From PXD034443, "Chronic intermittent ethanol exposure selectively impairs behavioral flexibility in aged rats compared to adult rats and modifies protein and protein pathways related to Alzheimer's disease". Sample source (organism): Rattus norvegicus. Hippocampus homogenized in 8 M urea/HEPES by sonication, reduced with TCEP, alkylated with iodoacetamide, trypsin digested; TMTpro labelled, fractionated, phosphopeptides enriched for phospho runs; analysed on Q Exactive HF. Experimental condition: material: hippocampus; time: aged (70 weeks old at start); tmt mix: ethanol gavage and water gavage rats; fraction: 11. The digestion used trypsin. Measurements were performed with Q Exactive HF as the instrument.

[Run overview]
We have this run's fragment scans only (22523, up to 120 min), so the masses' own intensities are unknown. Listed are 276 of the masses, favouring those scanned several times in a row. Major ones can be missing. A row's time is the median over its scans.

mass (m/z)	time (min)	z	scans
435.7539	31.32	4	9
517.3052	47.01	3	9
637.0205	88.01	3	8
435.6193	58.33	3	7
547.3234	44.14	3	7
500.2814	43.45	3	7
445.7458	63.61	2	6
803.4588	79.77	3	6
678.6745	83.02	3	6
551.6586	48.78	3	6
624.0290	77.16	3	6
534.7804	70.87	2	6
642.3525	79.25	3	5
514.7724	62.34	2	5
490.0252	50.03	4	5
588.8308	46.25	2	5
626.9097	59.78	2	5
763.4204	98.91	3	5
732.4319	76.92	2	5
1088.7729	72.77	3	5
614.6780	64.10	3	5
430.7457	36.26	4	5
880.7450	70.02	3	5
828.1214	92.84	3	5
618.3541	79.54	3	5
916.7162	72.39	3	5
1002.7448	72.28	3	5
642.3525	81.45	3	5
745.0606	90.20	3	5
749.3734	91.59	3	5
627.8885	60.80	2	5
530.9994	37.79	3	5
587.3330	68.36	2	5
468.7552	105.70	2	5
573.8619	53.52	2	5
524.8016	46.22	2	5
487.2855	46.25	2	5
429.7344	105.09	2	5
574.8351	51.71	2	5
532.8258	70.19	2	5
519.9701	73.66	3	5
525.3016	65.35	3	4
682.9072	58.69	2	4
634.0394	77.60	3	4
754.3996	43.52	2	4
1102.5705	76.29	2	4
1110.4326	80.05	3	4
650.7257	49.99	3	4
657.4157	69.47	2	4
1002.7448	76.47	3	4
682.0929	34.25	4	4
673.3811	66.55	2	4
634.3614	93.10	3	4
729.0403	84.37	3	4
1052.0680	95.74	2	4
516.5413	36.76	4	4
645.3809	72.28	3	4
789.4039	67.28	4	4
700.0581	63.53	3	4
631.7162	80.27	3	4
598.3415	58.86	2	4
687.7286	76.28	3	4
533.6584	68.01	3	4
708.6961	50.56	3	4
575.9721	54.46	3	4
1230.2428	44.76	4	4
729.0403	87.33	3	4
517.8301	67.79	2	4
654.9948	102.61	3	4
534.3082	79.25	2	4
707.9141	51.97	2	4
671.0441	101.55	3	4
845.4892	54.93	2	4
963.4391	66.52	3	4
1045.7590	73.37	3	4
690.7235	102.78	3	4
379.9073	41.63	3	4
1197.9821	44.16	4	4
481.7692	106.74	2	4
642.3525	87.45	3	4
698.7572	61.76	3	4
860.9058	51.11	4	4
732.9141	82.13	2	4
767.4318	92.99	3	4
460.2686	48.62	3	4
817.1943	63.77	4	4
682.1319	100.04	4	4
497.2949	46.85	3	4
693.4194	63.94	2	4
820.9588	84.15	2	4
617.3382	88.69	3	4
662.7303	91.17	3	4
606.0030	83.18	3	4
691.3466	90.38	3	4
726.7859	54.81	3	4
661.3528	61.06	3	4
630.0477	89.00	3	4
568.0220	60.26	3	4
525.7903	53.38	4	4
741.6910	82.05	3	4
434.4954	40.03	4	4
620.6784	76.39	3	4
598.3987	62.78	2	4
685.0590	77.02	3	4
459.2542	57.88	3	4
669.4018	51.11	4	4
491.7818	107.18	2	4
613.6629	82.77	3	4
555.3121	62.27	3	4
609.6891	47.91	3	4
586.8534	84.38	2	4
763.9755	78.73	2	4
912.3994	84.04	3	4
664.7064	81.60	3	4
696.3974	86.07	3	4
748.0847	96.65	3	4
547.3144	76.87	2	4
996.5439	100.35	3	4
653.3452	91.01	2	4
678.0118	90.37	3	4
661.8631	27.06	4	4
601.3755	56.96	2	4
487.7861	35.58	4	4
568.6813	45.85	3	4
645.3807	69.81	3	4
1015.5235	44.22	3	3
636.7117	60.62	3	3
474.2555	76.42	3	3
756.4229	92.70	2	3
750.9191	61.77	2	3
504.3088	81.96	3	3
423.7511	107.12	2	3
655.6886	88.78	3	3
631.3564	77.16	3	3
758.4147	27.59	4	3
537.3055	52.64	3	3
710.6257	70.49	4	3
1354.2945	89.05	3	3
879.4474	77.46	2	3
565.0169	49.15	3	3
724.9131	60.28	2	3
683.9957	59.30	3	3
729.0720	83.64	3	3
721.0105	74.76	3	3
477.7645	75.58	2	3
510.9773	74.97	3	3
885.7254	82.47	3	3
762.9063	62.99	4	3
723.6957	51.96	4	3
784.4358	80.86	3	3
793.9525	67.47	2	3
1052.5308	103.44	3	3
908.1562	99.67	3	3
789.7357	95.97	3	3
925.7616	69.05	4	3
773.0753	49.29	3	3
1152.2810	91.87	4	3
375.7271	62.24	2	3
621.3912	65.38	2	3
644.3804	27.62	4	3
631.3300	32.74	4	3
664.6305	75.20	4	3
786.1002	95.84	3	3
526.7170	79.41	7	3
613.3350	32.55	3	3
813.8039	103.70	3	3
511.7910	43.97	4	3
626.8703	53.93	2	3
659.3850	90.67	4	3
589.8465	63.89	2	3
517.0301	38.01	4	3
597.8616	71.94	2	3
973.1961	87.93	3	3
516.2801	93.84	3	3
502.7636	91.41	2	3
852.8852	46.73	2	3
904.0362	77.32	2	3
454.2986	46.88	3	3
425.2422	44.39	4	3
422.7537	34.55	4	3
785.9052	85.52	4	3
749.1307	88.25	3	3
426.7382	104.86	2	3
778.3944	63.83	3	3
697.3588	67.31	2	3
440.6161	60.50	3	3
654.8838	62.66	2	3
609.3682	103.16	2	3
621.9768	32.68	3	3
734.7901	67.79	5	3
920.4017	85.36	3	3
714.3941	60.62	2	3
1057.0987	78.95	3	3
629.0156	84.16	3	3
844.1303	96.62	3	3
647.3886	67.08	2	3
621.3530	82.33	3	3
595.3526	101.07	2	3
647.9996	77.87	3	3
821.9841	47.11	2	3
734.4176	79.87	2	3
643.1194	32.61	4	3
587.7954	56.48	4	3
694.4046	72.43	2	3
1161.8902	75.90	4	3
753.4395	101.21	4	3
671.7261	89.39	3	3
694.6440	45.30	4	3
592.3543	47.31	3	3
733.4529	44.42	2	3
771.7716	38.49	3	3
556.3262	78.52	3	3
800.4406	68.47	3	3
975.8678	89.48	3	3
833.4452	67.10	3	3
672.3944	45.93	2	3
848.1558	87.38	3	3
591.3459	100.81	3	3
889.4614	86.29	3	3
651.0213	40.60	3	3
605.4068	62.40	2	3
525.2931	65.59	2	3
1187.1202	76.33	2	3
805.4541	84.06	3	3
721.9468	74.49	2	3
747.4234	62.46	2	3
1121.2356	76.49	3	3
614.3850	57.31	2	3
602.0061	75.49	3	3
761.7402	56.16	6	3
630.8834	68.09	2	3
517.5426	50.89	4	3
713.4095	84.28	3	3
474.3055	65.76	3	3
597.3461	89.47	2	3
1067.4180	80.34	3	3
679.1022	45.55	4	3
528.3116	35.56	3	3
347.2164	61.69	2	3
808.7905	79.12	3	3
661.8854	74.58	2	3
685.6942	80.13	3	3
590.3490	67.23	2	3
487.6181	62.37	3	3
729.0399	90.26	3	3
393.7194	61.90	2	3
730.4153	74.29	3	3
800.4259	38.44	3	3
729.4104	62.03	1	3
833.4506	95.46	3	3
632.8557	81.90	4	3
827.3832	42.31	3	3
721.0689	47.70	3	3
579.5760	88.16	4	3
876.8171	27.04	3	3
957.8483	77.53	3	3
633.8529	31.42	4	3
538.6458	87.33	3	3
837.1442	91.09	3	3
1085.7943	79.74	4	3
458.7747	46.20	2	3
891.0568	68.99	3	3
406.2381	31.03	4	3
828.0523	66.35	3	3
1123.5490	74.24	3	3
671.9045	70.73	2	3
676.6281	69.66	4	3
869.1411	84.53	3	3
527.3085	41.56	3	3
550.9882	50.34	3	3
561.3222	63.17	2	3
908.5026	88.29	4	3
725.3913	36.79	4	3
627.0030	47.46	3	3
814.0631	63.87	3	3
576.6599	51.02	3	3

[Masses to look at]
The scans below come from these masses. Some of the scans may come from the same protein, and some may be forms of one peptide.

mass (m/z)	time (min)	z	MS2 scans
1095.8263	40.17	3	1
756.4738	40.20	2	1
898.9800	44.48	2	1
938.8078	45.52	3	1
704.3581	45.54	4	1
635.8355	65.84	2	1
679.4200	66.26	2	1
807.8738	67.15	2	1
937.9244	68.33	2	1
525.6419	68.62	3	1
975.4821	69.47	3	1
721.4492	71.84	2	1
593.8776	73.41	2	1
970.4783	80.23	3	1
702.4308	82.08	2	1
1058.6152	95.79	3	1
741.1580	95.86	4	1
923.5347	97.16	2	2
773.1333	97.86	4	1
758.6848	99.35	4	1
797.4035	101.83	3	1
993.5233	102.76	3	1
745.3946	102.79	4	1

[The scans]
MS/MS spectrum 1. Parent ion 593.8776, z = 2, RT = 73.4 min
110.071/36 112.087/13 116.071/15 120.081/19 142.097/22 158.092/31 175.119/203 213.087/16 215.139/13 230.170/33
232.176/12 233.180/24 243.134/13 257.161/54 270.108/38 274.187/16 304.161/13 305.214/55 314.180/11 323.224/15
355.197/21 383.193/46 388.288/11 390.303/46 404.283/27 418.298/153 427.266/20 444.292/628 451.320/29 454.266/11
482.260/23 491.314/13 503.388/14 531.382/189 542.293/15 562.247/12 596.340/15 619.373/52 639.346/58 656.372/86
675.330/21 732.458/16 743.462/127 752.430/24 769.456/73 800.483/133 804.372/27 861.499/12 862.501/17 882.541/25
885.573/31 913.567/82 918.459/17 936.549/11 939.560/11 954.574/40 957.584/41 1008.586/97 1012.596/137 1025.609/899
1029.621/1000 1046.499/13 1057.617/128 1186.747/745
Best match: (tmtpro)-LLPDGLVR
Assignment confidence: high, 99%
Source protein: NBAS subunit of NRZ tethering complex (Nbas, F1M0U5)
Matched peaks: 175.119 -> y1, 274.187 -> y2, 444.292 -> y4, 656.372 -> y6, 769.456 -> y7, 418.298 -> b1, 531.382 -> b2, 743.462 -> b4, 800.483 -> b5, 913.567 -> b6, 158.092 -> y1-NH3, 257.161 -> y2-NH3, 427.266 -> y4-NH3, 542.293 -> y5-NH3, 639.346 -> y6-NH3, 752.430 -> y7-NH3, 390.303 -> a1, 503.388 -> a2, 885.573 -> a6, 1186.747 -> parent, 270.108 -> int(PDG), 383.193 -> int(LPDG), 482.260 -> int(PDGLV), 112.087 -> immonium R-NH3, 305.214 -> tag ion

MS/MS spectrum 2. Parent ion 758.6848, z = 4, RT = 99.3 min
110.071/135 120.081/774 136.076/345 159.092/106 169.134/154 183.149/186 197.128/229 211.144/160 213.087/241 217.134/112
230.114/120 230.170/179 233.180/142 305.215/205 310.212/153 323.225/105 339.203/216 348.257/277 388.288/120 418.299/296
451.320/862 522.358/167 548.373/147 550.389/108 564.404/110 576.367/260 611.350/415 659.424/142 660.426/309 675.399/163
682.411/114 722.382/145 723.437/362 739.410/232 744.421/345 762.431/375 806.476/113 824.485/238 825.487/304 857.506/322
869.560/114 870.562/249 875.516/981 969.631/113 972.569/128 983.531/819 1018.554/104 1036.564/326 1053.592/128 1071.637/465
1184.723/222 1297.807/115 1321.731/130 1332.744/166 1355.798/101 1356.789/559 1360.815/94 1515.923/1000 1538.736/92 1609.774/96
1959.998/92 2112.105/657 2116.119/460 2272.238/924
Best match: (tmtpro)-IQESLPVIIVANEPLQPFQC(cam)K(tmtpro)
Assignment confidence: high, 99%
Source protein: FAT atypical cadherin 4 (Fat4, D3ZEH1)
Matched peaks: 451.320 -> y1, 611.350 -> y2, 739.410 -> y3, 983.531 -> y5, 1321.731 -> y8, 418.299 -> b1, 675.399 -> b3, 762.431 -> b4, 875.516 -> b5, 972.569 -> b6, 1071.637 -> b7, 1184.723 -> b8, 1297.807 -> b9, 722.382 -> y3-NH3, 744.421 -> b4-H2O, 857.506 -> b5-H2O, 310.212 -> int(LPV), 339.203 -> int(PLQ), 120.081 -> immonium F, 305.215 -> tag ion

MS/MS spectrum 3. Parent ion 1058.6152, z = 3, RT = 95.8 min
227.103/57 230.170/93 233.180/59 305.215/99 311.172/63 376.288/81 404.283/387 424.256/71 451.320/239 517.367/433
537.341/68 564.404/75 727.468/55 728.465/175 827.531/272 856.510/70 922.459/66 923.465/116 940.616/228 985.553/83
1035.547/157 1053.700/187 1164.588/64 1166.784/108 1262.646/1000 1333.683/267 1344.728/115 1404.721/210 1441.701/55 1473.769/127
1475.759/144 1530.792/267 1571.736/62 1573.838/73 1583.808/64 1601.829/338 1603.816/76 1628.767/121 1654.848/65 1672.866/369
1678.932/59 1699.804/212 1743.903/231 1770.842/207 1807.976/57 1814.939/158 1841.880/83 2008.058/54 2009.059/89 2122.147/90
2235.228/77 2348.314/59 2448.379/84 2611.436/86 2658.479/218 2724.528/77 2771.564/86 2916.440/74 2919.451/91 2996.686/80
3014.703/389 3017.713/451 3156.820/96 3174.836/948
Best match: (tmtpro)-VLPNVLLIAEEC(cam)TK(tmtpro)EEYIK(tmtpro)
Assignment confidence: high, 99%
Source protein: SCY1-like protein 2 (Scyl2, A0A0G2JVC2)
Matched peaks: 451.320 -> y1, 564.404 -> y2, 727.468 -> y3, 856.510 -> y4, 985.553 -> y5, 1678.932 -> y8, 1807.976 -> y9, 2008.058 -> y11, 404.283 -> b1, 517.367 -> b2, 728.465 -> b4, 827.531 -> b5, 940.616 -> b6, 1053.700 -> b7, 1166.784 -> b8, 376.288 -> a1, 311.172 -> int(PNV), 424.256 -> int(LPNV), 537.341 -> int(PNVLL), 305.215 -> tag ion, 2009.059 -> y11+i

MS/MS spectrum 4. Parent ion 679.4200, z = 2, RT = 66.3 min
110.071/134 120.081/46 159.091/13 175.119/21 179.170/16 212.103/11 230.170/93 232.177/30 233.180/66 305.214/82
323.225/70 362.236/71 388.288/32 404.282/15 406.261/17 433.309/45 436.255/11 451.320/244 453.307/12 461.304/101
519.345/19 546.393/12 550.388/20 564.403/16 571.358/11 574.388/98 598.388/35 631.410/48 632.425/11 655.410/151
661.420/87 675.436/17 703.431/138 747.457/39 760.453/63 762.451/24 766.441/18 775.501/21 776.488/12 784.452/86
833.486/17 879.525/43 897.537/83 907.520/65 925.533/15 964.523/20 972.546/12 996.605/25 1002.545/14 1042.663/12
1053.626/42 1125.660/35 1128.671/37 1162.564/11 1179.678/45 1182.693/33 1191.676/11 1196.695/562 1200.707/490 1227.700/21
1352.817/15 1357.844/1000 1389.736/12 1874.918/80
Best match: (tmtpro)-GVLEGFK(tmtpro)
Assignment confidence: high, 99%
Source protein: Transforming, acidic coiled-coil containing protein 1 (Tacc1, A0ABK0LGK2)
Matched peaks: 451.320 -> y1, 598.388 -> y2, 655.410 -> y3, 784.452 -> y4, 897.537 -> y5, 996.605 -> y6, 362.236 -> b1, 461.304 -> b2, 574.388 -> b3, 703.431 -> b4, 760.453 -> b5, 907.520 -> b6, 766.441 -> y4-H2O, 879.525 -> y5-H2O, 433.309 -> a2, 546.393 -> a3, 675.436 -> a4, 120.081 -> immonium F, 305.214 -> tag ion

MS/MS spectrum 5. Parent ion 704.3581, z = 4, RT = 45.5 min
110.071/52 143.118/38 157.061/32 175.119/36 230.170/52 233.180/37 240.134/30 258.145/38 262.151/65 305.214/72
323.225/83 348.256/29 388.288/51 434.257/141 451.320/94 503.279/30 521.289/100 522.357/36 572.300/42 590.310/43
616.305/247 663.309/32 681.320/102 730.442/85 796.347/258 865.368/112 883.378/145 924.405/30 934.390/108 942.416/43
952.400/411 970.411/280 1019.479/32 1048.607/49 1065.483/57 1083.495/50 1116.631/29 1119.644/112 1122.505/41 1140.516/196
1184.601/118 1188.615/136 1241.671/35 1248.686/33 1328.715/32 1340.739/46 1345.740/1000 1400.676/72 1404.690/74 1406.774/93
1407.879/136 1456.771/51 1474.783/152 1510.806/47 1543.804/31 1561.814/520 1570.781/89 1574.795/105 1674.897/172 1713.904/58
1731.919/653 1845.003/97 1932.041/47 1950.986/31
Best match: (tmtpro)-ESC(cam)DSSLGLSEPEAK(tmtpro)PQESR
Assignment confidence: high, 99%
Source protein: Transforming, acidic coiled-coil containing protein 1 (Tacc1, A0ABK0LGK2)
Matched peaks: 175.119 -> y1, 262.151 -> y2, 616.305 -> y5, 1048.607 -> y6, 1119.644 -> y7, 1248.686 -> y8, 1345.740 -> y9, 1474.783 -> y10, 1561.814 -> y11, 1674.897 -> y12, 1731.919 -> y13, 1845.003 -> y14, 1932.041 -> y15, 434.257 -> b1, 521.289 -> b2, 681.320 -> b3, 796.347 -> b4, 883.378 -> b5, 970.411 -> b6, 1083.495 -> b7, 1140.516 -> b8, 1328.715 -> y9-NH3, 1456.771 -> y10-H2O, 1543.804 -> y11-H2O, 1713.904 -> y13-H2O, 503.279 -> b2-H2O, 663.309 -> b3-H2O, 865.368 -> b5-H2O, 952.400 -> b6-H2O, 1065.483 -> b7-H2O, 1122.505 -> b8-H2O, 942.416 -> a6, 240.134 -> int(SLG-H2O), 258.145 -> int(SLG), 730.442 -> int(PEAK(tmtpro)), 305.214 -> tag ion

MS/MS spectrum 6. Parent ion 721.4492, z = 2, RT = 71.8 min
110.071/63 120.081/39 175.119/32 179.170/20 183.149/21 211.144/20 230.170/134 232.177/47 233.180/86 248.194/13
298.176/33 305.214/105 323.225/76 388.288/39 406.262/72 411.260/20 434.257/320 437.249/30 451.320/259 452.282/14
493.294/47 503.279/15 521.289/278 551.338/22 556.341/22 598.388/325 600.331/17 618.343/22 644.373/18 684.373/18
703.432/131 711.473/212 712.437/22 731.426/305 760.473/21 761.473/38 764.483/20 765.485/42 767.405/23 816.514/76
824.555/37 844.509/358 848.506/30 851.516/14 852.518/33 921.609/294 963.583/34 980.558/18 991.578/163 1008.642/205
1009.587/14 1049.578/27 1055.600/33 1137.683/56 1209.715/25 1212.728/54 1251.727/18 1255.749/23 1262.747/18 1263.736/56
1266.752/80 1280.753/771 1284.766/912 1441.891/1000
Best match: (tmtpro)-ESPLLFK(tmtpro)
Assignment confidence: high, 99%
Source protein: Moesin (Msn, O35763)
Matched peaks: 451.320 -> y1, 598.388 -> y2, 711.473 -> y3, 824.555 -> y4, 921.609 -> y5, 1008.642 -> y6, 434.257 -> b1, 521.289 -> b2, 618.343 -> b3, 731.426 -> b4, 844.509 -> b5, 991.578 -> b6, 503.279 -> b2-H2O, 600.331 -> b3-H2O, 406.262 -> a1, 493.294 -> a2, 703.432 -> a4, 816.514 -> a5, 963.583 -> a6, 712.437 -> parent-H2O²⁺, 1441.891 -> parent, 183.149 -> int(PL-CO), 211.144 -> int(PL), 298.176 -> int(SPL), 411.260 -> int(SPLL), 120.081 -> immonium F, 305.214 -> tag ion

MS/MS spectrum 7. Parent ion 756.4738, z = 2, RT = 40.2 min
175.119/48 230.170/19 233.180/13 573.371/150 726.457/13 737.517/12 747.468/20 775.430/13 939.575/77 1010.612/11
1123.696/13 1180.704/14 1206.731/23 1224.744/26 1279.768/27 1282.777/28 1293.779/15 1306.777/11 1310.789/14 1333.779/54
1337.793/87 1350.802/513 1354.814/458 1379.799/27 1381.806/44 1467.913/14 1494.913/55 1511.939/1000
Best match: (tmtpro)-K(tmtpro)SDALTLR
Assignment confidence: fairly high, 90%
Source protein: V-type proton ATPase subunit D (Atp6v1d, A0A8I6A161)
Matched peaks: 175.119 -> y1, 573.371 -> y5, 775.430 -> y7, 737.517 -> b1, 939.575 -> b3, 1010.612 -> b4, 1123.696 -> b5, 1224.744 -> b6, 1206.731 -> b6-H2O, 747.468 -> parent-H2O²⁺, 1511.939 -> parent

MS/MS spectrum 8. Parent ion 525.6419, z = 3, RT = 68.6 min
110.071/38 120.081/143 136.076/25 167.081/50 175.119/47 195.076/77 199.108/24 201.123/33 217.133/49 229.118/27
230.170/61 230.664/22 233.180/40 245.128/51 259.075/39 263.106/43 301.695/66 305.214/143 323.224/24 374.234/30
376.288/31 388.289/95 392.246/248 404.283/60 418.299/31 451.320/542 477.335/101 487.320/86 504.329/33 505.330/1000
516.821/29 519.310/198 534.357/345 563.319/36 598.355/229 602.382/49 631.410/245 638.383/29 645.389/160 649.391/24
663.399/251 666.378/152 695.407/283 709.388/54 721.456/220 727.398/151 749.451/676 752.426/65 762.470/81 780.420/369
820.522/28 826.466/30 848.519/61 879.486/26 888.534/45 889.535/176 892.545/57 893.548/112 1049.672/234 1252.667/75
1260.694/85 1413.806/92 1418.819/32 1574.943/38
Best match: (tmtpro)-SIPFVEM(ox)K(tmtpro)
Assignment confidence: high, 99%
Source protein: Tenascin-R (Tnr, Q05546)
Matched peaks: 451.320 -> y1, 598.355 -> y2, 727.398 -> y3, 826.466 -> y4, 392.246 -> b1, 505.330 -> b2, 602.382 -> b3, 749.451 -> b4, 848.519 -> b5, 534.357 -> y2-CH4SO, 663.399 -> y3-CH4SO, 709.388 -> y3-H2O, 762.470 -> y4-CH4SO, 487.320 -> b2-H2O, 477.335 -> a2, 721.456 -> a4, 820.522 -> a5, 201.123 -> int(VE-CO), 217.133 -> int(PF-CO), 229.118 -> int(VE), 245.128 -> int(PF), 120.081 -> immonium F, 305.214 -> tag ion

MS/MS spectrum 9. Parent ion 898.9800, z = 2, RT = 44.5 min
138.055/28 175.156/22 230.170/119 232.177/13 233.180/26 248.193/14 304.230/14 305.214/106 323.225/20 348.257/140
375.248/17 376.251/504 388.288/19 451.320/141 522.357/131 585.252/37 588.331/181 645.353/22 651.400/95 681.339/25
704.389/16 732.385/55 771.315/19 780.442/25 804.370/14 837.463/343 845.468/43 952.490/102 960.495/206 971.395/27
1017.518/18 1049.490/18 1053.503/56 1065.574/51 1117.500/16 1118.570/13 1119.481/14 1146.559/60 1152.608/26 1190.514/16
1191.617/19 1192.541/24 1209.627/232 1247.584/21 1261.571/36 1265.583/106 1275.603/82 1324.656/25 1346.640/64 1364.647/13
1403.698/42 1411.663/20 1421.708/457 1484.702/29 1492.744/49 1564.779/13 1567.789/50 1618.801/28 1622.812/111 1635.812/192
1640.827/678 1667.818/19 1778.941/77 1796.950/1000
Best match: (tmtpro)-APDGSLDGEEAK(tmtpro)
Assignment confidence: high, 99%
Source protein: Chloride intracellular channel protein 6 (Clic6, Q811Q2)
Matched peaks: 451.320 -> y1, 522.357 -> y2, 651.400 -> y3, 780.442 -> y4, 837.463 -> y5, 952.490 -> y6, 1065.574 -> y7, 1152.608 -> y8, 1209.627 -> y9, 1324.656 -> y10, 1421.708 -> y11, 376.251 -> b1, 588.331 -> b3, 645.353 -> b4, 732.385 -> b5, 845.468 -> b6, 960.495 -> b7, 1017.518 -> b8, 1146.559 -> b9, 1275.603 -> b10, 1346.640 -> b11, 1191.617 -> y9-H2O, 1403.698 -> y11-H2O, 348.257 -> a1, 704.389 -> a5, 1118.570 -> a9, 1796.950 -> parent, 585.252 -> int(PDGSLD), 305.214 -> tag ion

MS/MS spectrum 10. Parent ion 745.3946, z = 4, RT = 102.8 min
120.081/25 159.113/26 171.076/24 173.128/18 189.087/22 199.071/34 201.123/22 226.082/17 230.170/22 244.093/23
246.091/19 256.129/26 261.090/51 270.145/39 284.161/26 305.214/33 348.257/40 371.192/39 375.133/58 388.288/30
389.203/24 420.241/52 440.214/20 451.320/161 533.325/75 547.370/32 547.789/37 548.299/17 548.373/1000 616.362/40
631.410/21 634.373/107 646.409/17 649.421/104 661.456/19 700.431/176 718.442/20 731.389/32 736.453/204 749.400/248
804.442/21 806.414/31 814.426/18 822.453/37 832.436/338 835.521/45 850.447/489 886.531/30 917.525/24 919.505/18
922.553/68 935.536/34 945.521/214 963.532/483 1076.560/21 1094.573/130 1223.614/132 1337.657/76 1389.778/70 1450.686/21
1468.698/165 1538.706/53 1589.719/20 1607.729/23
Best match: (tmtpro)-DLTDTLMENMSSLTSLSVSTPK(tmtpro)
Assignment confidence: high, 99%
Source protein: SCY1-like protein 2 (Scyl2, A0A0G2JVC2)
Matched peaks: 451.320 -> y1, 548.373 -> y2, 649.421 -> y3, 736.453 -> y4, 835.521 -> y5, 922.553 -> y6, 420.241 -> b1, 533.325 -> b2, 634.373 -> b3, 749.400 -> b4, 850.447 -> b5, 963.532 -> b6, 1094.573 -> b7, 1223.614 -> b8, 1337.657 -> b9, 1468.698 -> b10, 631.410 -> y3-H2O, 718.442 -> y4-H2O, 616.362 -> b3-H2O, 731.389 -> b4-H2O, 832.436 -> b5-H2O, 945.521 -> b6-H2O, 1076.560 -> b7-H2O, 1450.686 -> b10-H2O, 1538.706 -> b11-NH3, 822.453 -> a5, 935.536 -> a6, 171.076 -> int(TS-H2O), 173.128 -> int(SL-CO), 189.087 -> int(TS), 201.123 -> int(SL), 226.082 -> int(EN-H2O), 244.093 -> int(EN), 246.091 -> int(NM), 261.090 -> int(ME), 375.133 -> int(MEN), 389.203 -> int(SSLT), 305.214 -> tag ion

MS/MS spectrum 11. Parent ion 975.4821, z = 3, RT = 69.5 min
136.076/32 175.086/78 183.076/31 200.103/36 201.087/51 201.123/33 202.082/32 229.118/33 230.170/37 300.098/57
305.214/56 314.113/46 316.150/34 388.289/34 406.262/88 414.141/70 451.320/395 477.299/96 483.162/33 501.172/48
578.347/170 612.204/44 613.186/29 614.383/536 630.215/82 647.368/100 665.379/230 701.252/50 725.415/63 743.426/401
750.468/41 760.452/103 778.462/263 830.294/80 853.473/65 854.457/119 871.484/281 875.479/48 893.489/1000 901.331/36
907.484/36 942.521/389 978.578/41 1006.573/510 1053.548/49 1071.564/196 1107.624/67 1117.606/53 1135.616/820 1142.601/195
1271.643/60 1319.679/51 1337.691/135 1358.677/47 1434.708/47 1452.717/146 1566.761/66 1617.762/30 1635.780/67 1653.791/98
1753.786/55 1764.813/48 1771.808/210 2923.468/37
Best match: (tmtpro)-TATSLDLEW(ox)DNSEAEAQEYK(tmtpro)
Assignment confidence: fairly high, 90%
Source protein: Tenascin-R (Tnr, Q05546)
Matched peaks: 451.320 -> y1, 614.383 -> y2, 743.426 -> y3, 871.484 -> y4, 942.521 -> y5, 1071.564 -> y6, 1142.601 -> y7, 1271.643 -> y8, 1358.677 -> y9, 406.262 -> b1, 477.299 -> b2, 578.347 -> b3, 665.379 -> b4, 778.462 -> b5, 893.489 -> b6, 1006.573 -> b7, 1135.616 -> b8, 1337.691 -> b9, 1452.717 -> b10, 1566.761 -> b11, 1653.791 -> b12, 725.415 -> y3-H2O, 853.473 -> y4-H2O, 854.457 -> y4-NH3, 1053.548 -> y6-H2O, 1771.808 -> y12-H2O, 647.368 -> b4-H2O, 760.452 -> b5-H2O, 875.479 -> b6-H2O, 1117.606 -> b8-H2O, 1319.679 -> b9-H2O, 1434.708 -> b10-H2O, 1635.780 -> b12-H2O, 1764.813 -> b13-H2O, 750.468 -> a5, 978.578 -> a7, 1107.624 -> a8, 183.076 -> int(EA-H2O), 200.103 -> int(AQ), 201.087 -> int(EA), 201.123 -> int(SL), 202.082 -> int(NS), 229.118 -> int(LD), 316.150 -> int(SLD), 136.076 -> immonium Y, 305.214 -> tag ion

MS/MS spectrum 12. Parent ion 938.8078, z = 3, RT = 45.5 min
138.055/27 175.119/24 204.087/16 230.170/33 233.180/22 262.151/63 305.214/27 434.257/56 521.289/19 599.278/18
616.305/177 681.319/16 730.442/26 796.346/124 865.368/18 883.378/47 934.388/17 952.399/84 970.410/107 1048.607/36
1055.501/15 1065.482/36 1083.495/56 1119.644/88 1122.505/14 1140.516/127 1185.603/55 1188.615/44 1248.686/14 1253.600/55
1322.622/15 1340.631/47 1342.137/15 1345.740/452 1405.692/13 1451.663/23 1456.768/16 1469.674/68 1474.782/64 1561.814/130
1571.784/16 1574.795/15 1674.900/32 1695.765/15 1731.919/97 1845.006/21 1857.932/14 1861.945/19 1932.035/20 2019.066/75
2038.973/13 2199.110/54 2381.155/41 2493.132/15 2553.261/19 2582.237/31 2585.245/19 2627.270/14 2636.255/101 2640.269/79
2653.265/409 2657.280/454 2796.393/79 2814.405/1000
The same neutral mass as scan 5, at another charge and at about the same time. The peaks in common include that scan's y8, y9, y10, y11, y12, y13, y14 and y15.
Best match: (tmtpro)-ESC(cam)DSSLGLSEPEAK(tmtpro)PQESR
Assignment confidence: high, 99%
Source protein: Transforming, acidic coiled-coil containing protein 1 (Tacc1, A0ABK0LGK2)
Matched peaks: 175.119 -> y1, 262.151 -> y2, 616.305 -> y5, 1048.607 -> y6, 1119.644 -> y7, 1248.686 -> y8, 1345.740 -> y9, 1474.782 -> y10, 1561.814 -> y11, 1674.900 -> y12, 1731.919 -> y13, 1845.006 -> y14, 1932.035 -> y15, 2019.066 -> y16, 2381.155 -> y19, 434.257 -> b1, 521.289 -> b2, 681.319 -> b3, 796.346 -> b4, 883.378 -> b5, 970.410 -> b6, 1083.495 -> b7, 1140.516 -> b8, 1253.600 -> b9, 1340.631 -> b10, 1469.674 -> b11, 1695.765 -> b13, 2199.110 -> b15, 2553.261 -> b18, 599.278 -> y5-NH3, 1456.768 -> y10-H2O, 865.368 -> b5-H2O, 952.399 -> b6-H2O, 1065.482 -> b7-H2O, 1122.505 -> b8-H2O, 1322.622 -> b10-H2O, 1451.663 -> b11-H2O, 1055.501 -> a7, 2814.405 -> parent, 730.442 -> int(PEAK(tmtpro)), 305.214 -> tag ion

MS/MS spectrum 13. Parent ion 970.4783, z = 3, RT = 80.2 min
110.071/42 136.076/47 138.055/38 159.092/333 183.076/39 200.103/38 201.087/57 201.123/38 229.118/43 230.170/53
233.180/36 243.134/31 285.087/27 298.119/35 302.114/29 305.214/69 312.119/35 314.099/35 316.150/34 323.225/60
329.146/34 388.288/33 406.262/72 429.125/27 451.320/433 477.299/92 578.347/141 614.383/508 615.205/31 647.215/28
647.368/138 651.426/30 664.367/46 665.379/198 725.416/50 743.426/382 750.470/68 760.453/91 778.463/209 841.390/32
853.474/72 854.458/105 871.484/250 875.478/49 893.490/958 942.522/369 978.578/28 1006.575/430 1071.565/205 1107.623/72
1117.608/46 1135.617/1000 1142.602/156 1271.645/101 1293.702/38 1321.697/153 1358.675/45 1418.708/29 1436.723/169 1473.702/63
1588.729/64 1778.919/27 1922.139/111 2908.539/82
Against scan 11, this peptide measures about 15.01 Da lighter. Shared peaks include scan 11's y2, y3, y4, y5, y6, y7, y8 and y9.
Best match: (tmtpro)-TATSLDLEWDN(deam)SEAEAQEYK(tmtpro)
Assignment confidence: high, 99%
Source protein: Tenascin-R (Tnr, Q05546)
Matched peaks: 451.320 -> y1, 614.383 -> y2, 743.426 -> y3, 871.484 -> y4, 942.522 -> y5, 1071.565 -> y6, 1142.602 -> y7, 1271.645 -> y8, 1358.675 -> y9, 1473.702 -> y10, 1588.729 -> y11, 406.262 -> b1, 477.299 -> b2, 578.347 -> b3, 665.379 -> b4, 778.463 -> b5, 893.490 -> b6, 1006.575 -> b7, 1135.617 -> b8, 1321.697 -> b9, 1436.723 -> b10, 725.416 -> y3-H2O, 853.474 -> y4-H2O, 854.458 -> y4-NH3, 647.368 -> b4-H2O, 760.453 -> b5-H2O, 875.478 -> b6-H2O, 1117.608 -> b8-H2O, 1418.708 -> b10-H2O, 750.470 -> a5, 978.578 -> a7, 1107.623 -> a8, 1293.702 -> a9, 183.076 -> int(EA-H2O), 200.103 -> int(AQ), 201.087 -> int(EA), 201.123 -> int(SL), 229.118 -> int(LD), 243.134 -> int(LE), 302.114 -> int(WD), 316.150 -> int(SLD), 329.146 -> int(EAQ), 136.076 -> immonium Y, 159.092 -> immonium W, 305.214 -> tag ion

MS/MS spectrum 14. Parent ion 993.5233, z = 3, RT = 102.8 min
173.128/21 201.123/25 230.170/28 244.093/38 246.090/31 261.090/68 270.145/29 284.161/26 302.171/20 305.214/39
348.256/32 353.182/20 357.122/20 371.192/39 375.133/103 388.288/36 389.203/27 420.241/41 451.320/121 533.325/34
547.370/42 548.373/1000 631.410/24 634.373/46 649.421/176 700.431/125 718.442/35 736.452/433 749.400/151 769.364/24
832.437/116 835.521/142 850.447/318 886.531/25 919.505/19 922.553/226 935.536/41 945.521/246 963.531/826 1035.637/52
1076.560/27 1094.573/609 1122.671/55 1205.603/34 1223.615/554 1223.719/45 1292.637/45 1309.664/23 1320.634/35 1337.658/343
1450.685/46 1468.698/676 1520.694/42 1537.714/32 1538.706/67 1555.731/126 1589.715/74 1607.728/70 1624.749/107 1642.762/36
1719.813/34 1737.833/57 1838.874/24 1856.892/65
The same neutral mass as scan 10, at another charge and at about the same time. Shared peaks include scan 10's b9, b10, y1, y2, y3, y4, y5 and y6.
Best match: (tmtpro)-DLTDTLMENMSSLTSLSVSTPK(tmtpro)
Assignment confidence: high, 99%
Source protein: SCY1-like protein 2 (Scyl2, A0A0G2JVC2)
Matched peaks: 451.320 -> y1, 548.373 -> y2, 649.421 -> y3, 736.452 -> y4, 835.521 -> y5, 922.553 -> y6, 1035.637 -> y7, 1122.671 -> y8, 1223.719 -> y9, 420.241 -> b1, 533.325 -> b2, 634.373 -> b3, 749.400 -> b4, 850.447 -> b5, 963.531 -> b6, 1094.573 -> b7, 1223.615 -> b8, 1337.658 -> b9, 1468.698 -> b10, 1555.731 -> b11, 1642.762 -> b12, 1856.892 -> b14, 631.410 -> y3-H2O, 718.442 -> y4-H2O, 832.437 -> b5-H2O, 945.521 -> b6-H2O, 1076.560 -> b7-H2O, 1205.603 -> b8-H2O, 1320.634 -> b9-NH3, 1450.685 -> b10-H2O, 1537.714 -> b11-H2O, 1538.706 -> b11-NH3, 1624.749 -> b12-H2O, 1737.833 -> b13-H2O, 1838.874 -> b14-H2O, 935.536 -> a6, 1309.664 -> a9, 173.128 -> int(SL-CO), 201.123 -> int(SL), 244.093 -> int(EN), 246.090 -> int(NM), 261.090 -> int(ME), 284.161 -> int(SLT-H2O), 302.171 -> int(SLT), 357.122 -> int(MEN-H2O), 375.133 -> int(MEN), 389.203 -> int(SSLT), 305.214 -> tag ion

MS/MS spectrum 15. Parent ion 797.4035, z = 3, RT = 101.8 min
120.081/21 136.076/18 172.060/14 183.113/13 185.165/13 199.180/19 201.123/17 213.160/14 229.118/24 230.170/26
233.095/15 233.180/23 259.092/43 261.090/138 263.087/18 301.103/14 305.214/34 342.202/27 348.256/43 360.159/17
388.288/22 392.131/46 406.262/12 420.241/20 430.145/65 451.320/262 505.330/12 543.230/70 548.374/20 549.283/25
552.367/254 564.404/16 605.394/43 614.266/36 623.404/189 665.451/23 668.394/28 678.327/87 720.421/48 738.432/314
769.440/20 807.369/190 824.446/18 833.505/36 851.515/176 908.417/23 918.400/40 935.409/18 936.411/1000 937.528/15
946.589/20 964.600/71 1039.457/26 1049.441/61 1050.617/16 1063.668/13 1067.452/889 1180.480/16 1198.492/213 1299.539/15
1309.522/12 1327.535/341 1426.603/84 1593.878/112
Best match: (tmtpro)-DEEEEMMEVLLDATK(tmtpro)
Assignment confidence: high, 99%
Source protein: Tenascin-R (Tnr, Q05546)
Matched peaks: 451.320 -> y1, 552.367 -> y2, 623.404 -> y3, 738.432 -> y4, 851.515 -> y5, 964.600 -> y6, 1063.668 -> y7, 420.241 -> b1, 549.283 -> b2, 678.327 -> b3, 807.369 -> b4, 936.411 -> b5, 1067.452 -> b6, 1198.492 -> b7, 1327.535 -> b8, 1426.603 -> b9, 605.394 -> y3-H2O, 720.421 -> y4-H2O, 833.505 -> y5-H2O, 946.589 -> y6-H2O, 918.400 -> b5-H2O, 1049.441 -> b6-H2O, 1180.480 -> b7-H2O, 1309.522 -> b8-H2O, 908.417 -> a5, 1039.457 -> a6, 1299.539 -> a8, 185.165 -> int(VL-CO), 201.123 -> int(EV-CO), 213.160 -> int(VL), 229.118 -> int(EV), 233.095 -> int(EM-CO), 259.092 -> int(EE), 261.090 -> int(EM), 263.087 -> int(MM), 342.202 -> int(EVL), 360.159 -> int(MEV), 392.131 -> int(EMM), 305.214 -> tag ion

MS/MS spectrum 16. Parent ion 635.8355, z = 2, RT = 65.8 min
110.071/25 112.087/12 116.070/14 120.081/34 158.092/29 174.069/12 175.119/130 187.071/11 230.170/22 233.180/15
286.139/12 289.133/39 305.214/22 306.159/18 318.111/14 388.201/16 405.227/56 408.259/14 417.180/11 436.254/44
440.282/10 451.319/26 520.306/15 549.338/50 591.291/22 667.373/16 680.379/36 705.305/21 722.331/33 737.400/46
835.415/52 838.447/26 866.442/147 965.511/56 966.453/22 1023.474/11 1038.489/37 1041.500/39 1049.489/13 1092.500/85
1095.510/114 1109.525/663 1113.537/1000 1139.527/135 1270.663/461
Best match: (tmtpro)-MLMGEVMR
Assignment confidence: high, 99%
Source protein: V-type proton ATPase subunit D (Atp6v1d, A0A8I6A161)
Matched peaks: 175.119 -> y1, 306.159 -> y2, 405.227 -> y3, 591.291 -> y5, 722.331 -> y6, 835.415 -> y7, 436.254 -> b1, 549.338 -> b2, 680.379 -> b3, 737.400 -> b4, 866.442 -> b5, 965.511 -> b6, 158.092 -> y1-NH3, 289.133 -> y2-NH3, 388.201 -> y3-NH3, 705.305 -> y6-NH3, 408.259 -> a1, 838.447 -> a5, 1270.663 -> parent, 286.139 -> int(GEV), 318.111 -> int(MGE), 417.180 -> int(MGEV), 112.087 -> immonium R-NH3, 305.214 -> tag ion

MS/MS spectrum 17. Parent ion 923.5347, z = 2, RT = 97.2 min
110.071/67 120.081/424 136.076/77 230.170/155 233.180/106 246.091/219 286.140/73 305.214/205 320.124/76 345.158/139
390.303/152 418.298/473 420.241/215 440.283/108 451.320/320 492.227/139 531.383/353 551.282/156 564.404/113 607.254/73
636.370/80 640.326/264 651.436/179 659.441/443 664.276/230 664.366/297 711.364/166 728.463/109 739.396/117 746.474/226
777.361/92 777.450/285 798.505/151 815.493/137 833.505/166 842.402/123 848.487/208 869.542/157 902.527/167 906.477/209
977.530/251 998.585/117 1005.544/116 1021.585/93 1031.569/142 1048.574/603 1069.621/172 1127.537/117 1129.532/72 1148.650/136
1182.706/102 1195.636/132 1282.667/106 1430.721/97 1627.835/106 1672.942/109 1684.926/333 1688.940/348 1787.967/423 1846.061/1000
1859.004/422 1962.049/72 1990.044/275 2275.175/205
Best match: (tmtpro)-DMLLAEAFSLK(tmtpro)
Assignment confidence: high, 99%
Source protein: Unconventional myosin-XVIIIa (Myo18a, D3ZFD0)
Matched peaks: 451.320 -> y1, 564.404 -> y2, 651.436 -> y3, 798.505 -> y4, 869.542 -> y5, 998.585 -> y6, 1069.621 -> y7, 1182.706 -> y8, 420.241 -> b1, 551.282 -> b2, 664.366 -> b3, 777.450 -> b4, 848.487 -> b5, 977.530 -> b6, 1048.574 -> b7, 1195.636 -> b8, 1282.667 -> b9, 636.370 -> a3, 1846.061 -> parent, 120.081 -> immonium F, 305.214 -> tag ion

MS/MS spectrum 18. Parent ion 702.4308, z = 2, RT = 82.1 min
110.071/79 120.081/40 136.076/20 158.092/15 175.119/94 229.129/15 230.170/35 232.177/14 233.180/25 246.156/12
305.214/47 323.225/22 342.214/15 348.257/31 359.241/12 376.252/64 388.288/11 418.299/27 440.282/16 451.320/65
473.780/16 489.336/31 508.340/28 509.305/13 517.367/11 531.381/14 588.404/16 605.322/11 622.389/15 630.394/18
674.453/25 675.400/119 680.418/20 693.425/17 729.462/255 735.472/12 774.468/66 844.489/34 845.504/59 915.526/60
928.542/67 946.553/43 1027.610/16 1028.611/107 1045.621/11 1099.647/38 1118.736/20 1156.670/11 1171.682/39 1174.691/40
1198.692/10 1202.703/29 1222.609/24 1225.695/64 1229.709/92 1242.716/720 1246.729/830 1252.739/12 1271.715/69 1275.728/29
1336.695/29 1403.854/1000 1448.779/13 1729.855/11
Best match: (tmtpro)-ALADVATVLAR
Assignment confidence: high, 99%
Source protein: Nicastrin (Ncstn, Q8CGU6)
Matched peaks: 175.119 -> y1, 246.156 -> y2, 359.241 -> y3, 630.394 -> y6, 729.462 -> y7, 844.489 -> y8, 915.526 -> y9, 1028.611 -> y10, 376.252 -> b1, 489.336 -> b2, 675.400 -> b4, 774.468 -> b5, 845.504 -> b6, 946.553 -> b7, 1045.621 -> b8, 158.092 -> y1-NH3, 229.129 -> y2-NH3, 342.214 -> y3-NH3, 928.542 -> b7-H2O, 1027.610 -> b8-H2O, 348.257 -> a1, 693.425 -> parent-H2O²⁺, 1403.854 -> parent, 305.214 -> tag ion

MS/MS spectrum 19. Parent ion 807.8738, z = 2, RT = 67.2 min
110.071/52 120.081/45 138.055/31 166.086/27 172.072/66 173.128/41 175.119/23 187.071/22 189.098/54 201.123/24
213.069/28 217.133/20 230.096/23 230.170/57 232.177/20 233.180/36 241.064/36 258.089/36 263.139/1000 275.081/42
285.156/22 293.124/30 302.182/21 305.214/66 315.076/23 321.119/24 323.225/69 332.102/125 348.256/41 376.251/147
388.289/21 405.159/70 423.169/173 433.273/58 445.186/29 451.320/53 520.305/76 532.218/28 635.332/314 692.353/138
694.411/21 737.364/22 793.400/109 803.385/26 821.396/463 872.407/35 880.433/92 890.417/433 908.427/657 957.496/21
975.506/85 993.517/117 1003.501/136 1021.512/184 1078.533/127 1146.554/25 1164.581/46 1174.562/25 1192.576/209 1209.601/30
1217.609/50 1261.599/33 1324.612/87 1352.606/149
Best match: (tmtpro)-AGSDGESIGNC(cam)PF
Assignment confidence: high, 99%
Source protein: Chloride intracellular channel protein 6 (Clic6, Q811Q2) (or a close relative)
Matched peaks: 166.086 -> y1, 263.139 -> y2, 423.169 -> y3, 376.251 -> b1, 433.273 -> b2, 520.305 -> b3, 635.332 -> b4, 692.353 -> b5, 821.396 -> b6, 908.427 -> b7, 1021.512 -> b8, 1078.533 -> b9, 1192.576 -> b10, 1352.606 -> b11, 405.159 -> y3-H2O, 803.385 -> b6-H2O, 890.417 -> b7-H2O, 1003.501 -> b8-H2O, 1174.562 -> b10-H2O, 348.256 -> a1, 793.400 -> a6, 880.433 -> a7, 993.517 -> a8, 1164.581 -> a10, 1324.612 -> a11, 172.072 -> int(GN), 173.128 -> int(SI-CO), 187.071 -> int(GE), 201.123 -> int(SI), 230.096 -> int(C(cam)P-CO), 258.089 -> int(C(cam)P), 275.081 -> int(NC(cam)), 285.156 -> int(IGN), 332.102 -> int(GNC(cam)), 445.186 -> int(IGNC(cam)), 120.081 -> immonium F, 305.214 -> tag ion

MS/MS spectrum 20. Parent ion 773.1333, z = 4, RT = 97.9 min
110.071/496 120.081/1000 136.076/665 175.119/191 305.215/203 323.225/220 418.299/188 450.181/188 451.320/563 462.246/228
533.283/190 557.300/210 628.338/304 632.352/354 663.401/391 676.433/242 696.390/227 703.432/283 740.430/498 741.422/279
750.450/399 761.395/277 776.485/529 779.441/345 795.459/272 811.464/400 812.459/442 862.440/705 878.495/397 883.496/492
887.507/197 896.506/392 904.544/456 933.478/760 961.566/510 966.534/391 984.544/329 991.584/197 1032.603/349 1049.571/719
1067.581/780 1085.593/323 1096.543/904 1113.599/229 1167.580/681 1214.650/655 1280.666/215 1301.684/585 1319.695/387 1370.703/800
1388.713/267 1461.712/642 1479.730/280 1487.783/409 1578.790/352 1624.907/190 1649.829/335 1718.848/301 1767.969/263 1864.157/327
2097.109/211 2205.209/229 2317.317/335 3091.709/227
Best match: (tmtpro)-DHAIAATTFSC(cam)VAC(cam)LAYATEVAWTR
Assignment confidence: high, 99%
Source protein: Myeloid-associated differentiation marker (Myadm, Q6VBQ5)
Matched peaks: 175.119 -> y1, 462.246 -> y3, 533.283 -> y4, 632.352 -> y5, 761.395 -> y6, 862.440 -> y7, 933.478 -> y8, 1096.543 -> y9, 1167.580 -> y10, 1280.666 -> y11, 557.300 -> b2, 628.338 -> b3, 741.422 -> b4, 812.459 -> b5, 883.496 -> b6, 984.544 -> b7, 1085.593 -> b8, 1319.695 -> b10, 1479.730 -> b11, 1578.790 -> b12, 1649.829 -> b13, 966.534 -> b7-H2O, 1067.581 -> b8-H2O, 1214.650 -> b9-H2O, 1301.684 -> b10-H2O, 1461.712 -> b11-H2O, 110.071 -> immonium H, 120.081 -> immonium F, 136.076 -> immonium Y, 305.215 -> tag ion

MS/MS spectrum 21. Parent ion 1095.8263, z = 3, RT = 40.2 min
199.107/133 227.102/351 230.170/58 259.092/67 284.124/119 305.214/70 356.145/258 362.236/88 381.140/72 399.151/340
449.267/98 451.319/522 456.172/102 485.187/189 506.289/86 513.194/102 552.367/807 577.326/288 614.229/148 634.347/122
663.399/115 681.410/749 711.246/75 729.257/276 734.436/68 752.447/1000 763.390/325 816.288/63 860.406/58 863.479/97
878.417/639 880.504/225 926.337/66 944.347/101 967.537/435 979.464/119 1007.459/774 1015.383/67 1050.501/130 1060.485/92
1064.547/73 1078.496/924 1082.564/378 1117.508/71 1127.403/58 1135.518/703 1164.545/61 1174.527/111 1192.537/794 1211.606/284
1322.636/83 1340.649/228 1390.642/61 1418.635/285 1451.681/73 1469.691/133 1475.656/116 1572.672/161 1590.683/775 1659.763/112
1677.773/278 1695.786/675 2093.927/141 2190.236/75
Best match: (tmtpro)-GSGAGEDEAGGPEGDPEEEEDSQAETK(tmtpro)
Assignment confidence: high, 99%
Source protein: Transforming, acidic coiled-coil containing protein 1 (Tacc1, A0ABK0LGK2)
Matched peaks: 451.319 -> y1, 552.367 -> y2, 681.410 -> y3, 752.447 -> y4, 880.504 -> y5, 967.537 -> y6, 1082.564 -> y7, 1211.606 -> y8, 1340.649 -> y9, 1469.691 -> y10, 1695.786 -> y12, 2093.927 -> y16, 362.236 -> b1, 449.267 -> b2, 506.289 -> b3, 577.326 -> b4, 634.347 -> b5, 763.390 -> b6, 878.417 -> b7, 1007.459 -> b8, 1078.496 -> b9, 1135.518 -> b10, 1192.537 -> b11, 1418.635 -> b13, 1475.656 -> b14, 1590.683 -> b15, 663.399 -> y3-H2O, 734.436 -> y4-H2O, 863.479 -> y5-NH3, 1064.547 -> y7-H2O, 1322.636 -> y9-H2O, 1451.681 -> y10-H2O, 1677.773 -> y12-H2O, 860.406 -> b7-H2O, 1060.485 -> b9-H2O, 1117.508 -> b10-H2O, 1174.527 -> b11-H2O, 1572.672 -> b15-H2O, 979.464 -> a8, 1050.501 -> a9, 1164.545 -> a11, 1390.642 -> a13, 199.107 -> int(PE-CO), 227.102 -> int(PE), 259.092 -> int(EE), 284.124 -> int(GPE), 356.145 -> int(PEE), 399.151 -> int(PEGD), 485.187 -> int(PEEE), 614.229 -> int(PEEEE), 729.257 -> int(PEEEED), 305.214 -> tag ion

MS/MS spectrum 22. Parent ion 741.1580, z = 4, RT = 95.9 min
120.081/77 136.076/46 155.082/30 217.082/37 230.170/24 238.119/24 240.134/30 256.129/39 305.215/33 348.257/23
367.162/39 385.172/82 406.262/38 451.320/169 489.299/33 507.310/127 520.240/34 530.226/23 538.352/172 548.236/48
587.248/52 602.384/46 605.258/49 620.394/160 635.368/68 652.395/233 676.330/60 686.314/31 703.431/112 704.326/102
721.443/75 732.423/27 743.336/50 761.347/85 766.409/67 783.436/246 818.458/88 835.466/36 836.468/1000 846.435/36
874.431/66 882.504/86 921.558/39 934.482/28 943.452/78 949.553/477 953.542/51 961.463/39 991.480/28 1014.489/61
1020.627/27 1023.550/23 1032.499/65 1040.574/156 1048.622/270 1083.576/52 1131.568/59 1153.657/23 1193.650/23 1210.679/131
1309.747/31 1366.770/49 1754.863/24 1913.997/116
Best match: (tmtpro)-TTLTDLVPGTEYGVGISAVMNSK(tmtpro)
Assignment confidence: high, 99%
Source protein: Tenascin-R (Tnr, Q05546)
Matched peaks: 451.320 -> y1, 538.352 -> y2, 652.395 -> y3, 783.436 -> y4, 882.504 -> y5, 953.542 -> y6, 1040.574 -> y7, 1153.657 -> y8, 1210.679 -> y9, 1309.747 -> y10, 1366.770 -> y11, 1913.997 -> y16, 406.262 -> b1, 507.310 -> b2, 620.394 -> b3, 721.443 -> b4, 836.468 -> b5, 949.553 -> b6, 1048.622 -> b7, 635.368 -> y3-NH3, 766.409 -> y4-NH3, 1023.550 -> y7-NH3, 1193.650 -> y9-NH3, 489.299 -> b2-H2O, 602.384 -> b3-H2O, 703.431 -> b4-H2O, 818.458 -> b5-H2O, 921.558 -> a6, 1020.627 -> a7, 155.082 -> int(PG), 217.082 -> int(TD), 238.119 -> int(PGT-H2O), 256.129 -> int(PGT), 385.172 -> int(PGTE), 548.236 -> int(PGTEY), 605.258 -> int(PGTEYG), 136.076 -> immonium Y, 305.215 -> tag ion

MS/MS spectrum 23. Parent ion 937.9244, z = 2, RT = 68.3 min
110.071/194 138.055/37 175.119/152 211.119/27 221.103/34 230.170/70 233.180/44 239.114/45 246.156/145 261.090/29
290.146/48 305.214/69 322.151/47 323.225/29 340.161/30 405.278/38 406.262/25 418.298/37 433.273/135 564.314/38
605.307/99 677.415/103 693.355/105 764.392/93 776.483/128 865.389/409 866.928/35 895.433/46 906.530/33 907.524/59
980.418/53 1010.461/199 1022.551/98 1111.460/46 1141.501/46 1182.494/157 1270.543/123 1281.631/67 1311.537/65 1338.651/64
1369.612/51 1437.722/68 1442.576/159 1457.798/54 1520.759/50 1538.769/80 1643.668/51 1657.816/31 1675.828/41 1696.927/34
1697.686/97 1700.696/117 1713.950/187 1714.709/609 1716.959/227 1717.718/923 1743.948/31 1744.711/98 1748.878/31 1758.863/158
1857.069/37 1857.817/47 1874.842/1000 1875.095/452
Best match: (tmtpro)-QMEAMDMEVMEAR
Assignment confidence: high, 99%
Source protein: Unconventional myosin-XVIIIa (Myo18a, D3ZFD0)
Matched peaks: 175.119 -> y1, 246.156 -> y2, 605.307 -> y5, 865.389 -> y7, 980.418 -> y8, 1111.460 -> y9, 1182.494 -> y10, 1311.537 -> y11, 1442.576 -> y12, 433.273 -> b1, 564.314 -> b2, 693.355 -> b3, 764.392 -> b4, 895.433 -> b5, 1010.461 -> b6, 1141.501 -> b7, 1270.543 -> b8, 1369.612 -> b9, 405.278 -> a1, 1874.842 -> parent, 305.214 -> tag ion

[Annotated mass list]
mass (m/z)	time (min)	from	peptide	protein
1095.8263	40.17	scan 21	(tmtpro)-GSGAGEDEAGGPEGDPEEEEDSQAETK(tmtpro)	Tacc1
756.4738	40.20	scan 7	(tmtpro)-K(tmtpro)SDALTLR	Atp6v1d
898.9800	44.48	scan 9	(tmtpro)-APDGSLDGEEAK(tmtpro)	Clic6
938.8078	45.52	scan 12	(tmtpro)-ESC(cam)DSSLGLSEPEAK(tmtpro)PQESR	Tacc1
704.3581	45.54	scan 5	(tmtpro)-ESC(cam)DSSLGLSEPEAK(tmtpro)PQESR	Tacc1
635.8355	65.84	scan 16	(tmtpro)-MLMGEVMR	Atp6v1d
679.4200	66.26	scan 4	(tmtpro)-GVLEGFK(tmtpro)	Tacc1
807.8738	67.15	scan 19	(tmtpro)-AGSDGESIGNC(cam)PF	Clic6 (or a close relative)
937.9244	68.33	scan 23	(tmtpro)-QMEAMDMEVMEAR	Myo18a
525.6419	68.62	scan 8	(tmtpro)-SIPFVEM(ox)K(tmtpro)	Tnr
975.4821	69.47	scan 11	(tmtpro)-TATSLDLEW(ox)DNSEAEAQEYK(tmtpro)	Tnr
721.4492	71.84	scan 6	(tmtpro)-ESPLLFK(tmtpro)	Msn
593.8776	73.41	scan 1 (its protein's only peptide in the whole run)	(tmtpro)-LLPDGLVR	Nbas (rests on one peptide)
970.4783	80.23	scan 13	(tmtpro)-TATSLDLEWDN(deam)SEAEAQEYK(tmtpro)	Tnr
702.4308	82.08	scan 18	(tmtpro)-ALADVATVLAR	Ncstn
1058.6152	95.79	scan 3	(tmtpro)-VLPNVLLIAEEC(cam)TK(tmtpro)EEYIK(tmtpro)	Scyl2
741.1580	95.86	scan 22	(tmtpro)-TTLTDLVPGTEYGVGISAVMNSK(tmtpro)	Tnr
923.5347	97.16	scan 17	(tmtpro)-DMLLAEAFSLK(tmtpro)	Myo18a
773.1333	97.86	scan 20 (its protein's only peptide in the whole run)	(tmtpro)-DHAIAATTFSC(cam)VAC(cam)LAYATEVAWTR	Myadm (rests on one peptide)
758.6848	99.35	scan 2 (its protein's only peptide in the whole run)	(tmtpro)-IQESLPVIIVANEPLQPFQC(cam)K(tmtpro)	Fat4 (rests on one peptide)
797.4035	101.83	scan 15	(tmtpro)-DEEEEMMEVLLDATK(tmtpro)	Tnr
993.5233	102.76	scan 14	(tmtpro)-DLTDTLMENMSSLTSLSVSTPK(tmtpro)	Scyl2
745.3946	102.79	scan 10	(tmtpro)-DLTDTLMENMSSLTSLSVSTPK(tmtpro)	Scyl2

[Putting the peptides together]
- Scans 3, 10 and 14: 2 peptides of SCY1-like protein 2 (Scyl2, A0A0G2JVC2). These scans cover residues 389-407 and 722-743 of its 934 residues.
- Scans 4, 5, 12 and 21: 3 peptides of Transforming, acidic coiled-coil containing protein 1 (Tacc1, A0ABK0LGK2). These scans cover residues 45-71, 98-117 and 688-694 of its 793 residues.
- Scans 7 and 16: 2 peptides of V-type proton ATPase subunit D (Atp6v1d, A0A8I6A161). These scans cover residues 36-43 and 56-63 of its 247 residues.
- Scans 8, 11, 13, 15 and 22: 4 peptides of Tenascin-R (Tnr, Q05546). These scans cover residues 605-624, 650-672, 811-825 and 1330-1337 of its 1356 residues.
- Scans 9 and 19: 2 peptides of Chloride intracellular channel protein 6 (Clic6, Q811Q2). These scans cover residues 317-328 and 385-397 of its 612 residues. 1 of the peptides could also come from a close relative.
- Scans 17 and 23: 2 peptides of Unconventional myosin-XVIIIa (Myo18a, D3ZFD0). These scans cover residues 1329-1341 and 1479-1489 of its 2044 residues.